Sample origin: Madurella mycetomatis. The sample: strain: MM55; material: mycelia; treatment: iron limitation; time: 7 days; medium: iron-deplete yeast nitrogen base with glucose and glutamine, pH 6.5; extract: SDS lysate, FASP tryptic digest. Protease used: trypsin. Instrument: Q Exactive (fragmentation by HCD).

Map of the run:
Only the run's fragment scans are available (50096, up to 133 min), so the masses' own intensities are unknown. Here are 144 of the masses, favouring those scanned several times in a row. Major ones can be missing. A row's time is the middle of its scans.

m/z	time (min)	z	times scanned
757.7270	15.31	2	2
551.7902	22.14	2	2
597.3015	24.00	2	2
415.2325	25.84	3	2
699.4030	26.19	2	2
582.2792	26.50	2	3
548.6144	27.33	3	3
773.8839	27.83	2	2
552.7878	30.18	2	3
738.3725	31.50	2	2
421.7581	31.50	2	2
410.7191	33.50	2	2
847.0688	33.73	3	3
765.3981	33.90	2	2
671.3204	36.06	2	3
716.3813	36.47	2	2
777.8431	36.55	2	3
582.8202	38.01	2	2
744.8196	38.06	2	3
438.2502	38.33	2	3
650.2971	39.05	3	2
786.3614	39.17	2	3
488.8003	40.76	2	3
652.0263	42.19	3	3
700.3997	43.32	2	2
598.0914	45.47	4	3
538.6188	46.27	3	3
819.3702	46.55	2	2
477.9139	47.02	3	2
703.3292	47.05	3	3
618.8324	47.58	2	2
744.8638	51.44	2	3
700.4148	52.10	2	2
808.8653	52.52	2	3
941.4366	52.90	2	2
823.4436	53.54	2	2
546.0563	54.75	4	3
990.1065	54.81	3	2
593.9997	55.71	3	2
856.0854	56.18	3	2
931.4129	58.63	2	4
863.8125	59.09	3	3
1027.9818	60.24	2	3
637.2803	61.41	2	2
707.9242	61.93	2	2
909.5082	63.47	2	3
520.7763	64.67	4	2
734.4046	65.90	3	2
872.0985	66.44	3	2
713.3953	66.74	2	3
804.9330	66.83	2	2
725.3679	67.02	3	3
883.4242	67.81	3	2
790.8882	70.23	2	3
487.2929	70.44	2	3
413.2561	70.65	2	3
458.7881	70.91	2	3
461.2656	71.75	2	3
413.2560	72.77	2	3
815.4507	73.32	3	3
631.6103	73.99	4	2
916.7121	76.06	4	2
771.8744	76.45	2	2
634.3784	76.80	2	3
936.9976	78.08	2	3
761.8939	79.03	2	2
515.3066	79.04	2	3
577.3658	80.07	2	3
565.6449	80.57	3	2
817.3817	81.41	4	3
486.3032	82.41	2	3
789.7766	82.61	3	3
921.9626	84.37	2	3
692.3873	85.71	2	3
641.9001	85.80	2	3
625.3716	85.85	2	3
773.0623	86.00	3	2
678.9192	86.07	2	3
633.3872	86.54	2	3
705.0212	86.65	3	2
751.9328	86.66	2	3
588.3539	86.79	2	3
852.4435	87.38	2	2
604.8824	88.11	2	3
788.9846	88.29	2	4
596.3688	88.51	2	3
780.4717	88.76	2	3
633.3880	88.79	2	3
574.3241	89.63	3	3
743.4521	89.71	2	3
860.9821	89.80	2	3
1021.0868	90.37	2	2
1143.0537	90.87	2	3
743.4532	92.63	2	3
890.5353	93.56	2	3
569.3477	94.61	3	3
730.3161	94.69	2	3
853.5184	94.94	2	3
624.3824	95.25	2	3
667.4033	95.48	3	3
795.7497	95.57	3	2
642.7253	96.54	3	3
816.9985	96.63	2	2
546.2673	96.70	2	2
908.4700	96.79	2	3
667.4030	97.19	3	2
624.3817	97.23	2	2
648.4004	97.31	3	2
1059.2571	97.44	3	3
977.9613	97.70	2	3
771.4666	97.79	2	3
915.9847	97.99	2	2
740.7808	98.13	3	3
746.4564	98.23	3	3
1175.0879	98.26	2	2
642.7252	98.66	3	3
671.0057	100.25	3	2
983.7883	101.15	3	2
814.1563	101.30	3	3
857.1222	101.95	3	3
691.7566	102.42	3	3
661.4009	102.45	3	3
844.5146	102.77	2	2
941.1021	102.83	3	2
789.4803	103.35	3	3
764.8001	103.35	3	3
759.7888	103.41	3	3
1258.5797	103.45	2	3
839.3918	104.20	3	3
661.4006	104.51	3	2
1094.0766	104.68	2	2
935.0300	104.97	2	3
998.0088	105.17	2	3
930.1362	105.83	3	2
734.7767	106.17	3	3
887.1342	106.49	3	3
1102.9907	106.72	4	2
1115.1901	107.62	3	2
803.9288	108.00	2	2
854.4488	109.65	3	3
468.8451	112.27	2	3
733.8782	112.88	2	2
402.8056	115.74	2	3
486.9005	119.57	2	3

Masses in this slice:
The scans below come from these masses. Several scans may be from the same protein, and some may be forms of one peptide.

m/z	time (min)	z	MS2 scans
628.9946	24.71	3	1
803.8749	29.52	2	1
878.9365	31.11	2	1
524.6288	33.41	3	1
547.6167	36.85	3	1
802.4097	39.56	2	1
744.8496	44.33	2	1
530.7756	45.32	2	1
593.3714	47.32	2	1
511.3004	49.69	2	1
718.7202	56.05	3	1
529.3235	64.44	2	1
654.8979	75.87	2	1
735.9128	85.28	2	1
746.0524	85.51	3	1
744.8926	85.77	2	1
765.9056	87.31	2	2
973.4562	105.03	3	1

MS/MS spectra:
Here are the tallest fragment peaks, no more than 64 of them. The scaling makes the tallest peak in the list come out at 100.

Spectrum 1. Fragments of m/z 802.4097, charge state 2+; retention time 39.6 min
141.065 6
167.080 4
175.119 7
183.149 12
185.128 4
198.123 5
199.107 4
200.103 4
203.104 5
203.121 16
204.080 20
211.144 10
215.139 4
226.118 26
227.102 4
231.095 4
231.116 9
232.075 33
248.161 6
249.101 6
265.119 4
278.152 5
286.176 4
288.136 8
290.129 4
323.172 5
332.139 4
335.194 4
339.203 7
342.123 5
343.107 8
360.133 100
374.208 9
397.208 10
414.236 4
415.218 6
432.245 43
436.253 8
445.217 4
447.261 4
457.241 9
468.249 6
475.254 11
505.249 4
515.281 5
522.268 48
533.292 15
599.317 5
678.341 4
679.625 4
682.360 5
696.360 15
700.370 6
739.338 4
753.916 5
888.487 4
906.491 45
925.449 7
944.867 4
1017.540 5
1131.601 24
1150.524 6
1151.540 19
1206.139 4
What each peak is: y2 +TK at 248.161; y3 +S at 335.194; y4 +P at 432.245; y5 +T at 533.292; y6 +Y at 696.360; y8 +PI at 906.491; y10 +PQ at 1131.601; b2 +C(cam)A at 232.075; b3 +Q at 360.133; y4-H2O at 414.236; y4-NH3 at 415.218; y5-H2O at 515.281; y6-H2O at 678.341; y8-H2O at 888.487; b3-H2O at 342.123; b3-NH3 at 343.107; a2 at 204.080; a3 at 332.139; internal LP-CO at 183.149; internal PQ-CO at 198.123; internal TP at 199.107; internal AQ at 200.103; internal LP at 211.144; internal PQ at 226.118; internal YT at 265.119; internal PQP at 323.172; internal QLP at 339.203; internal PIY at 374.208; internal LPQP at 436.253; internal PIYT at 475.254; internal PQPIY at 599.317; internal PQPIYT at 700.370
Candidate: C(cam)AQLPQPIYTPSTK (0.99)

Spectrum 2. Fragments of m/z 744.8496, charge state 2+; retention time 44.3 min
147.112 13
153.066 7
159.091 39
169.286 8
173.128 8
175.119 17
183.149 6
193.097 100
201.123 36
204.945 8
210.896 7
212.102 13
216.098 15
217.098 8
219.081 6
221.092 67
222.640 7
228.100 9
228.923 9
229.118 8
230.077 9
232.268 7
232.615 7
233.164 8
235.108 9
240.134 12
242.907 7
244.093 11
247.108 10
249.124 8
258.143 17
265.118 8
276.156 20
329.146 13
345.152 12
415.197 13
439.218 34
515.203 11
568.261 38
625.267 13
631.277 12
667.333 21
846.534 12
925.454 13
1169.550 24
What each peak is: y1 +K at 147.112; y2 +E at 276.156; y3 +Y at 439.218; y4 +E at 568.261; y5 +V at 667.333; y10 at 1169.550; b2 +GY at 221.092; y2-H2O at 258.143; a2 at 193.097; internal VT-CO at 173.128; internal VT at 201.123; internal GSA at 216.098; internal VE at 229.118; internal WVE at 415.197; Imm-W at 159.091
Candidate: GYVTGSAWVEYEK (0.85)

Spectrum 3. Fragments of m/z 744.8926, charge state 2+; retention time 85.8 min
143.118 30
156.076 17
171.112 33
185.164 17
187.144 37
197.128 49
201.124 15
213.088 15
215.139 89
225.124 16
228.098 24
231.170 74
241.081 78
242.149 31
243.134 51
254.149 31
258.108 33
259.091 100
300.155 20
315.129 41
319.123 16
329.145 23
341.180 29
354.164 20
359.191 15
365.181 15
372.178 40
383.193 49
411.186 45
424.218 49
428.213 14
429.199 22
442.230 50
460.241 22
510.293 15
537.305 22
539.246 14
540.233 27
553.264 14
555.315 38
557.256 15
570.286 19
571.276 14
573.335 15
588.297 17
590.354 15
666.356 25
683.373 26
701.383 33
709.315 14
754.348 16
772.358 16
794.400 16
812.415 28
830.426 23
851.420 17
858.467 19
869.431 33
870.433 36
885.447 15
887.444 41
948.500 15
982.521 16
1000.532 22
What each peak is: y2 +LV at 231.170; b2 +LT at 215.139; b4 +GS at 359.191; b5 +T at 460.241; b7 +LQ at 701.383; b8 +E at 830.426; b9 +G at 887.444; b10 +L at 1000.532; b2-H2O at 197.128; b3-H2O at 254.149; b4-H2O at 341.180; b5-H2O at 442.230; b6-H2O at 555.315; b7-H2O at 683.373; b8-H2O at 812.415; b9-H2O at 869.431; b10-H2O at 982.521; a2 at 187.144; internal EGL at 300.155; internal QEG at 315.129; internal LEE-H2O at 354.164; internal LEE at 372.178; internal LQEG at 428.213; internal EGLE at 429.199; b9-H2O iso1 at 870.433
Candidate: LTGSTLQEGLEELV (0.99)

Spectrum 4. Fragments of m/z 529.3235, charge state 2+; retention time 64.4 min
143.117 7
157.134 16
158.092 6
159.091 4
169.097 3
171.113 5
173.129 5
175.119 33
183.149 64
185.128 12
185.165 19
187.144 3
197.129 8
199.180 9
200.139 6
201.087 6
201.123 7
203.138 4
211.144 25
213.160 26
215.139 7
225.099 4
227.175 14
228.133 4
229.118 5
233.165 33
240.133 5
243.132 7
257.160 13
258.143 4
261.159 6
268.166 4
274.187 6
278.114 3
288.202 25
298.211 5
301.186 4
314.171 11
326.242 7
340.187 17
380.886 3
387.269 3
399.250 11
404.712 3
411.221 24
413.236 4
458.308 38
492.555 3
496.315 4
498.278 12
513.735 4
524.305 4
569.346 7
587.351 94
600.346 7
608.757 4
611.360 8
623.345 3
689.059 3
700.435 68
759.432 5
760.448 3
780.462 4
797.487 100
What each peak is: y1 +R at 175.119; y2 +V at 274.187; y3 +I at 387.269; y4 +A at 458.308; y5 +E at 587.351; y6 +I at 700.435; y7 +P at 797.487; y7++ at 399.250; b2 +IF at 261.159; y1-NH3 at 158.092; y2-NH3 at 257.160; y7-NH3 at 780.462; a2 at 233.165; internal AI-CO at 157.134; internal PI-CO at 183.149; internal AI at 185.128; internal IV-CO at 185.165; internal EA at 201.087; internal PI at 211.144; internal IV at 213.160; internal IE-CO at 215.139; internal IE at 243.132; internal IEA at 314.171; internal PIE at 340.187; internal PIEA at 411.221; internal EAIV at 413.236; internal PIEAI at 524.305
Candidate: IFPIEAIVR (0.99)

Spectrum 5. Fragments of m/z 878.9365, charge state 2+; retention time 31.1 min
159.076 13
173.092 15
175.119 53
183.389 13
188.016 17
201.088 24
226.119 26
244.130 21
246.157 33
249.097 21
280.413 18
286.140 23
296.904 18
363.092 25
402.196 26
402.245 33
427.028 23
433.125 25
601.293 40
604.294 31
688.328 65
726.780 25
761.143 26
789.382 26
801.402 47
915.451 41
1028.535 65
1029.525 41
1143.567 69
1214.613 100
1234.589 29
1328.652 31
What each peak is: y1 +R at 175.119; y2 +A at 246.157; y5 +PEE at 601.293; y6 +S at 688.328; y7 +I at 801.402; y8 +N at 915.451; y9 +I at 1028.535; y10 +D at 1143.567; b2 +AE at 201.088; a2 at 173.092; internal DK at 244.130; internal LGD at 286.140
Candidate: AELGDKDINISPEEAR (0.99)

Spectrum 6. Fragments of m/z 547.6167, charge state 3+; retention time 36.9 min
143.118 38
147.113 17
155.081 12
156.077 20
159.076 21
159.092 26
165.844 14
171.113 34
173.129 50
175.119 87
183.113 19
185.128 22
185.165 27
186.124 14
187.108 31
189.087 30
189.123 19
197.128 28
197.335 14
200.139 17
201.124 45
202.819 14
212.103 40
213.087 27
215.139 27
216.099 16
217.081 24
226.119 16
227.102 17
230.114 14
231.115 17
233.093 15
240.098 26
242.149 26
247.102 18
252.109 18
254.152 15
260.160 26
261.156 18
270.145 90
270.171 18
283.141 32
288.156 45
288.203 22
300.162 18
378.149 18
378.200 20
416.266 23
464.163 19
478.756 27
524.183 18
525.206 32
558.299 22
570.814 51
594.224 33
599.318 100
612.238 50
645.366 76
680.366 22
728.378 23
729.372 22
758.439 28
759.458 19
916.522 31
What each peak is: y1 +R at 175.119; y2 +L at 288.203; y3 +Q at 416.266; y5 +TQ at 645.366; y8 +SAL at 916.522; b3 +HGG at 252.109; b6 +GSE at 525.206; b7 +S at 612.238; b5-H2O at 378.149; b7-H2O at 594.224; internal SLS-H2O at 270.145; internal SLS at 288.156
Candidate: HGGGSESLSALTQQLR (0.99)

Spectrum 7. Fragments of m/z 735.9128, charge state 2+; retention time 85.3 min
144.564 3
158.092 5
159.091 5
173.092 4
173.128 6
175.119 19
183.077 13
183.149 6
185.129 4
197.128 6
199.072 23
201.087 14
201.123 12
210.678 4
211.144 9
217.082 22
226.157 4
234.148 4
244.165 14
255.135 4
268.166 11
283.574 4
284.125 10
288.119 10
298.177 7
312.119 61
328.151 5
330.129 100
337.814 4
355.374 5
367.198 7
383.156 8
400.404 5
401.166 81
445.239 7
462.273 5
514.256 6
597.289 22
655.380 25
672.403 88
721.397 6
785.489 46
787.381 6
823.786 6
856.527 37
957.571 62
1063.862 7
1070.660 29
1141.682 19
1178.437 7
What each peak is: y1 +R at 175.119; y4 +SSL at 462.273; y6 +PL at 672.403; y7 +I at 785.489; y8 +A at 856.527; y9 +T at 957.571; y10 +L at 1070.660; y11 +A at 1141.682; b2 +(ac)-AS at 201.087; b3 +E at 330.129; b4 +A at 401.166; b5 +L at 514.256; y1-NH3 at 158.092; y4-NH3 at 445.239; y6-NH3 at 655.380; b2-H2O at 183.077; b3-H2O at 312.119; b4-H2O at 383.156; b6-H2O at 597.289; a2 at 173.092; internal LS-CO at 173.128; internal IP-CO at 183.149; internal AL at 185.129; internal SE-H2O at 199.072; internal LS at 201.123; internal IP at 211.144; internal SE at 217.082; internal SEA at 288.119; internal PLS at 298.177
Candidate: (ac)-ASEALTAIPLSSLR (0.99)

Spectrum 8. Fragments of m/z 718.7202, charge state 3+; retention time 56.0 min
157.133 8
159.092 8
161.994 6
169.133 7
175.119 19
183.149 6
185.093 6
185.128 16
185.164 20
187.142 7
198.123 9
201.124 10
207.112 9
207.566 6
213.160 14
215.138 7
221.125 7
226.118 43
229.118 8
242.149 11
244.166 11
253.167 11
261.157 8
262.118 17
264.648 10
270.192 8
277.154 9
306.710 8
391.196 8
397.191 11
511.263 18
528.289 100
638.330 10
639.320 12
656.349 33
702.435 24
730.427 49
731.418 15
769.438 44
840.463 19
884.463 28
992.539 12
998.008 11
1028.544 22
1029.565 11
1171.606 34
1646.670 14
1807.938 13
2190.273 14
What each peak is: y1 +R at 175.119; y4 +PQQ at 528.289; y4++ at 264.648; y5 +Q at 656.349; y7 +AL at 840.463; y9 +ST at 1028.544; b2 +LV at 213.160; b7 at 769.438; b8 +D at 884.463; y4-NH3 at 511.263; y5-NH3 at 639.320; a2 at 185.164; internal LA-CO at 157.133; internal LA at 185.128; internal QP-CO at 198.123; internal DL-CO at 201.124; internal QP at 226.118; internal DL at 229.118; internal LQ at 242.149
Candidate: LVDKLAEDLESTALQPQQR (0.90)

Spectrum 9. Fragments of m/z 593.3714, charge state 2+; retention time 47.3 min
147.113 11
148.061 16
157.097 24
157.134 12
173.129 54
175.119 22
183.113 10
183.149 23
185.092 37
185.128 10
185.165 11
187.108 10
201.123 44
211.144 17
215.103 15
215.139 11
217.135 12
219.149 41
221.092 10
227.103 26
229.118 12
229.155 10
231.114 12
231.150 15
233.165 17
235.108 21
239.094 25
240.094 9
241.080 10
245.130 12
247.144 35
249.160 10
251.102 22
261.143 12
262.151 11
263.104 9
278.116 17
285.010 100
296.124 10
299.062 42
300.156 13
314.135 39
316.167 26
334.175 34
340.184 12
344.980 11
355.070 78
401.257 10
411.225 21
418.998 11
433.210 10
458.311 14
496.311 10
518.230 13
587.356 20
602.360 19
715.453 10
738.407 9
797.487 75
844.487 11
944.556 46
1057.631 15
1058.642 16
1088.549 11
Compared with scan 4, the neutral mass is about 128.10 Da heavier. Recurring here: that scan's y1, y4, y5 and y7.
What each peak is: y1 +R at 175.119; y4 +AIV at 458.311; y5 +E at 587.356; y7 +PI at 797.487; y8 +F at 944.556; y9 +I at 1057.631; y9 iso1 at 1058.642
Candidate: KIFPIEAIVR (0.90)

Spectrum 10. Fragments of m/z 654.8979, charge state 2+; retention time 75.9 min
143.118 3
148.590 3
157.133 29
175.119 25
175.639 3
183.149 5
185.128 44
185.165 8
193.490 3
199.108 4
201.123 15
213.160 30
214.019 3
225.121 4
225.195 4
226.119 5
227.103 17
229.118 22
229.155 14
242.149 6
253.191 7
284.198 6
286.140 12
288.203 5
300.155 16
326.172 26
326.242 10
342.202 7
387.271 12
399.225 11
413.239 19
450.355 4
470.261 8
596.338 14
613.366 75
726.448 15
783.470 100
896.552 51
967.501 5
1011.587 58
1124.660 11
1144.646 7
What each peak is: y1 +R at 175.119; y2 +I at 288.203; y3 +V at 387.271; y5 +PE at 613.366; y6 +L at 726.448; y7 +G at 783.470; y8 +I at 896.552; y9 +D at 1011.587; y10 +I at 1124.660; b2 +LA at 185.128; b4 +ID at 413.239; y5-NH3 at 596.338; a2 at 157.133; internal VI-CO at 185.165; internal PE-CO at 199.108; internal ID-CO at 201.123; internal VI at 213.160; internal PE at 227.103; internal ID at 229.118; internal IGL at 284.198; internal DIG at 286.140; internal AID at 300.155; internal PEV at 326.172; internal IDI at 342.202; internal IDIG at 399.225
Candidate: LAIDIGLPEVIR (0.99)

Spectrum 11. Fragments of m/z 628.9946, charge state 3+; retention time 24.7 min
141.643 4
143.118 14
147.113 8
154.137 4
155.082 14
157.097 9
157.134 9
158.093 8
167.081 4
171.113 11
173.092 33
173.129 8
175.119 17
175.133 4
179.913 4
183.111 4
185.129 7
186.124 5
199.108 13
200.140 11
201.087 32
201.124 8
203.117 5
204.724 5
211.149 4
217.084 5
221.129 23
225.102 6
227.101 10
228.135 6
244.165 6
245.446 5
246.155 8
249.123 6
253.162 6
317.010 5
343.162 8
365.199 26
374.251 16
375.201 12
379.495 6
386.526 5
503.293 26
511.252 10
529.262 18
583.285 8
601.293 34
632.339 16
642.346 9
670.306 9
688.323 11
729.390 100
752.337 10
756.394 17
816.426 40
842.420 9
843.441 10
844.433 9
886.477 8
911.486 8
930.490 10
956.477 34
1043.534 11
Relative to scan 5, the neutral mass is about 128.10 Da heavier. Recurring here: that scan's b2. Moved by the same mass: scan 5's y2 to 374.251 (y3 here), y5 to 729.390 (y6 here), y6 to 816.426 (y7 here), y8 to 1043.534 (y9 here).
What each peak is: y1 +K at 147.113; y3 +AR at 374.251; y4 +E at 503.293; y5 +E at 632.339; y6 +P at 729.390; y6++ at 365.199; y7 +S at 816.426; y9 +NI at 1043.534; b2 +AE at 201.087; b8 at 842.420; b9 +N at 956.477; y8-H2O at 911.486; a2 at 173.092; internal LG-CO at 143.118; internal LG at 171.113; internal IS-CO at 173.129; internal IS-H2O at 183.111; internal PE-CO at 199.108; internal IN-CO at 200.140; internal IS at 201.124; internal PE at 227.101; internal IN at 228.135; internal DIN at 343.162; internal PEEAR at 583.285
Candidate: AELGDKDINISPEEARK (0.99)

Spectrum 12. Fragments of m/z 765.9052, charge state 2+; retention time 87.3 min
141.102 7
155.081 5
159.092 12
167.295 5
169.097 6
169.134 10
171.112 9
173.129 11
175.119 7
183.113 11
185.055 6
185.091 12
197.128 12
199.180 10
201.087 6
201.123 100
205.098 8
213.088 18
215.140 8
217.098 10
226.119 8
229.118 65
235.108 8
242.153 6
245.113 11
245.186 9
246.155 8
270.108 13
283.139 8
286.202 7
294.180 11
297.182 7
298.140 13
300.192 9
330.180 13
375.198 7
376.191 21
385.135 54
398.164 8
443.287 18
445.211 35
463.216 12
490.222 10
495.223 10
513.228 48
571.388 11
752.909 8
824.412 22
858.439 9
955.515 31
What each peak is: y2 +LL at 245.186; y4 +PT at 443.287; y5 +K at 571.388; y9 at 955.515; b2 +DL at 229.118; b3 +F at 376.191; b4 +S at 463.216; b4-H2O at 445.211; a2 at 201.123; internal PDG at 270.108; internal PDGD at 385.135; internal PDGDK at 513.228
Candidate: DLFSLPDGDKPTLL (0.99)

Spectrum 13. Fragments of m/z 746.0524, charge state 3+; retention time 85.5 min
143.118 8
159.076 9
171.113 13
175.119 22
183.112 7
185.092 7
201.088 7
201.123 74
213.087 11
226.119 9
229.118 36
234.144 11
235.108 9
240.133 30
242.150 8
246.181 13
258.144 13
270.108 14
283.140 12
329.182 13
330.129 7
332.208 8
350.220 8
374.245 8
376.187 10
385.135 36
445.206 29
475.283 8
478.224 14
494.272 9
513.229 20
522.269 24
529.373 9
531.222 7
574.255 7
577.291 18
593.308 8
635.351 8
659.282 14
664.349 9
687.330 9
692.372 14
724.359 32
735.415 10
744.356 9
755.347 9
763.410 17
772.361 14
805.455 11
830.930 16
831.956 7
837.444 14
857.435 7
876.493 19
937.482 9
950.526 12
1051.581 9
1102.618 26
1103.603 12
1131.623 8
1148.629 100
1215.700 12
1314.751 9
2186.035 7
Compared with scan 12, this peptide measures about 705.34 Da heavier. Shared peaks include scan 12's b2 and b3. Moved by the same mass: scan 12's y2 to 950.526 (y8 here), y4 to 1148.629 (y10 here).
What each peak is: y1 +R at 175.119; y4 +TSD at 478.224; y5 +V at 577.291; y6 +F at 724.359; y7 +L at 837.444; y8 +L at 950.526; y9 +T at 1051.581; y10 +P at 1148.629; y15++ at 830.930; b2 +DL at 229.118; b3 +F at 376.187; b4-H2O at 445.206; a2 at 201.123; internal PD-CO at 185.092; internal PD at 213.087; internal FS at 235.108; internal PDG at 270.108; internal LLF at 374.245; internal PDGD at 385.135; internal PDGDK at 513.229
Candidate: DLFSLPDGDKPTLLFVTSDR (0.99)

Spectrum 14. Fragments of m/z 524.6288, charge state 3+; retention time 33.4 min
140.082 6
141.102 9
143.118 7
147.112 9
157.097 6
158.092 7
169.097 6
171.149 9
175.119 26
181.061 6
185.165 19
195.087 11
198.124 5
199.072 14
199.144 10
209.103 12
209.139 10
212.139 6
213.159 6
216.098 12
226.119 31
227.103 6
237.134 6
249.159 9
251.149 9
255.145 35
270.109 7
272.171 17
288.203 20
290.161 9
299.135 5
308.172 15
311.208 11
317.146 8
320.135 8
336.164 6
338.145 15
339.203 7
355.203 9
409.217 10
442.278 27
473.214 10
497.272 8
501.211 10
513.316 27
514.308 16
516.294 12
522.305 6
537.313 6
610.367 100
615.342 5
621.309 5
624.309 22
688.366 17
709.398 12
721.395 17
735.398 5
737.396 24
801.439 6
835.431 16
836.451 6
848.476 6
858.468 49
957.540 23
What each peak is: y1 +R at 175.119; y2 +P at 272.171; y4 +GL at 442.278; y5 +A at 513.316; y6 +P at 610.367; b2 +SQ at 216.098; b3 +T at 317.146; b6 +IHG at 624.309; b7 +L at 737.396; y1-NH3 at 158.092; y2-NH3 at 255.145; y7-NH3 at 721.395; b2-NH3 at 199.072; b3-H2O at 299.135; b8-NH3++ at 409.217; a7 at 709.398; internal PA-CO at 141.102; internal PA at 169.097; internal HG at 195.087; internal PQ-CO at 198.124; internal PQ at 226.119; internal IH at 251.149; internal IHG at 308.172; internal LPQ at 339.203
Candidate: SQTIHGLPQPAGLPR (0.99)

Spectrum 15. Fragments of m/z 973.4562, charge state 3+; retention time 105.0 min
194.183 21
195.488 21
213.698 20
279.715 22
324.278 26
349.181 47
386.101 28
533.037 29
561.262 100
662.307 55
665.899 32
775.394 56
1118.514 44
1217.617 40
What each peak is: y3 +SSR at 349.181; y5 +PD at 561.262; y6 +T at 662.307; y7 +L at 775.394; y10 +DEV at 1118.514
Candidate: FEFGLDEETDEIYLVDEVLTPDSSR (0.90)

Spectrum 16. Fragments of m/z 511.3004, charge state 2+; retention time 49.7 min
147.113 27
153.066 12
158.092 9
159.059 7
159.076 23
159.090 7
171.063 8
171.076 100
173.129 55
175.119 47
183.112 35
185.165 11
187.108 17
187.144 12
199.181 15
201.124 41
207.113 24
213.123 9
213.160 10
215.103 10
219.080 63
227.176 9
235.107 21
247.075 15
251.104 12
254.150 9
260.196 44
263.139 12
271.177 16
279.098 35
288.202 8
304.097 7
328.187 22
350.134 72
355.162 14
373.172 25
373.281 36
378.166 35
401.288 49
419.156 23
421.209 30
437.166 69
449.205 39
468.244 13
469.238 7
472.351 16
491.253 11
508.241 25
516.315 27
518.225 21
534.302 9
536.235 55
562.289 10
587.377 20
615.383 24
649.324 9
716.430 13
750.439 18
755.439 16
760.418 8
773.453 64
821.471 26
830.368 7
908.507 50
What each peak is: y1 +K at 147.113; y2 +L at 260.196; y3 +I at 373.281; y4 +V at 472.351; y5 +D at 587.377; y6 +Y at 750.439; y7 +A at 821.471; y8 +S at 908.507; b2 +IS at 201.124; b6 at 649.324; b2-H2O at 183.112; b3-H2O at 254.150; a2 at 173.129; internal DVI at 328.187; internal AYD at 350.134; internal YDV at 378.166; internal SAYD at 437.166; internal AYDV at 449.205; internal YDVI at 491.253
Candidate: ISAYDVILK (0.99)
Likely co-fragmented peptide: DMGTVDILR [z=2] - y1 at 175.119; b2 at 247.075; y2 at 288.202; b3 at 304.097; y3 at 401.288; y4 at 516.315; y5 at 615.383; y6 at 716.430; y7 at 773.453

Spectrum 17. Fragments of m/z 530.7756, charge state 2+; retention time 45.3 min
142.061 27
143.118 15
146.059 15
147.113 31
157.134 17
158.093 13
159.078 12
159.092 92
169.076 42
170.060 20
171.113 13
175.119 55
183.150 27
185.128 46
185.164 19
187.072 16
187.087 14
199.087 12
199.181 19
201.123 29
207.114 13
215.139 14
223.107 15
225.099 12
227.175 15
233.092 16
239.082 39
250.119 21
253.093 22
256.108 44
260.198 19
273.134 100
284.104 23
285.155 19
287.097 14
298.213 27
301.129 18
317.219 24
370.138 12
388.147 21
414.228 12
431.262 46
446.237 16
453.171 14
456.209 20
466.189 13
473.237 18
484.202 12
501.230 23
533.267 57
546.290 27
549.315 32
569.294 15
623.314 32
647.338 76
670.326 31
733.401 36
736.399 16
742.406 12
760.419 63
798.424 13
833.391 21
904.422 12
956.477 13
What each peak is: y1 +K at 147.113; y2 +L at 260.198; y3 +G at 317.219; y4 +N at 431.262; y5 +D at 546.290; y6 +T at 647.338; y7 +L at 760.419; b2 +NW at 301.129; y7-H2O at 742.406; b2-NH3 at 284.104; a2 at 273.134; internal NGL at 285.155; internal DNG at 287.097; internal TDNG at 388.147; Imm-W at 159.092
Candidate: NWLTDNGLK (0.99)

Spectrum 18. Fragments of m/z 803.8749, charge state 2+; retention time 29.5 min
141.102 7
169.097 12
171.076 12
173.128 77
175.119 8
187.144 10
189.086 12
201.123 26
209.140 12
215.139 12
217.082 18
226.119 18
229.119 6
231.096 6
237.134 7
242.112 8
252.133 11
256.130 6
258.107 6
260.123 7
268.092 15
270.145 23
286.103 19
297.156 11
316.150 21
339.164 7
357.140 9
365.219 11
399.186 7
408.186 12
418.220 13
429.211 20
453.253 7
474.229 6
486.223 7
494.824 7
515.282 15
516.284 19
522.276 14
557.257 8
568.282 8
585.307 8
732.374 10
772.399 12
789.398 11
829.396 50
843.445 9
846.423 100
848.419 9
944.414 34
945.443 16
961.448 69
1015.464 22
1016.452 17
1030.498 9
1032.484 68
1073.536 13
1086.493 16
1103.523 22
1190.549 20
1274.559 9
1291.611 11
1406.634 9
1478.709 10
What each peak is: y1 +R at 175.119; y8 at 945.443; y9 +S at 1032.484; b2 +PA at 169.097; b3 +S at 256.130; b10 at 1030.498; b12 +ED at 1274.559; a2 at 141.102
Candidate: PASVYGSPRDEDASR (0.65)

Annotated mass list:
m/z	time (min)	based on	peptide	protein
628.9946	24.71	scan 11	AELGDKDINISPEEARK	Phosphoribosylaminoimidazole-succinocarboxamide synthase (A0A175WG07)
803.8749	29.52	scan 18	PASVYGSPRDEDASR (uncertain)	Zinc finger protein LEE1 (A0A175VWZ0), if the peptide is right
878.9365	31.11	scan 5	AELGDKDINISPEEAR	Phosphoribosylaminoimidazole-succinocarboxamide synthase (A0A175WG07)
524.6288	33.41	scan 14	SQTIHGLPQPAGLPR	Phosphoribosylaminoimidazole-succinocarboxamide synthase (A0A175WG07)
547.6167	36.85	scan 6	HGGGSESLSALTQQLR	Zinc finger protein LEE1 (A0A175VWZ0)
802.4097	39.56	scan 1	C(cam)AQLPQPIYTPSTK	Phosphoribosylaminoimidazole-succinocarboxamide synthase (A0A175WG07)
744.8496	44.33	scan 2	GYVTGSAWVEYEK	Phosphoribosylaminoimidazole-succinocarboxamide synthase (A0A175WG07)
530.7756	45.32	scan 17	NWLTDNGLK	Phosphoribosylaminoimidazole-succinocarboxamide synthase (A0A175WG07)
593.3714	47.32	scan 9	KIFPIEAIVR	Phosphoribosylaminoimidazole-succinocarboxamide synthase (A0A175WG07)
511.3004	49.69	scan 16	ISAYDVILK	Phosphoribosylaminoimidazole-succinocarboxamide synthase (A0A175WG07)
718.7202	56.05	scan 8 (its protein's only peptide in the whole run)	LVDKLAEDLESTALQPQQR	Synembryn-A (A0A175WI09) (rests on one peptide)
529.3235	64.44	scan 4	IFPIEAIVR	Phosphoribosylaminoimidazole-succinocarboxamide synthase (A0A175WG07)
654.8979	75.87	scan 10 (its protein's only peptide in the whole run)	LAIDIGLPEVIR	Ribonuclease 3 (A0A175VX78) (rests on one peptide)
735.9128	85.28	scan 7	(ac)-ASEALTAIPLSSLR	Phosphoribosylaminoimidazole-succinocarboxamide synthase (A0A175WG07)
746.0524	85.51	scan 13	DLFSLPDGDKPTLLFVTSDR	Phosphoribosylaminoimidazole-succinocarboxamide synthase (A0A175WG07)
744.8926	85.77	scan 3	LTGSTLQEGLEELV	Phosphoribosylaminoimidazole-succinocarboxamide synthase (A0A175WG07)
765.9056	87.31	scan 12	DLFSLPDGDKPTLL	Phosphoribosylaminoimidazole-succinocarboxamide synthase (A0A175WG07)
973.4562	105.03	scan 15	FEFGLDEETDEIYLVDEVLTPDSSR	Phosphoribosylaminoimidazole-succinocarboxamide synthase (A0A175WG07)

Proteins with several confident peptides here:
- Scans 1, 2, 3, 4, 5, 7, 9, 11, 12, 13, 14, 15, 16 and 17: 14 peptides of Phosphoribosylaminoimidazole-succinocarboxamide synthase (MMYC01_200853, A0A175WG07). These scans cover residues 2-15, 24-52, 114-182, 219-243, 266-274 and 300-313 of its 314 residues.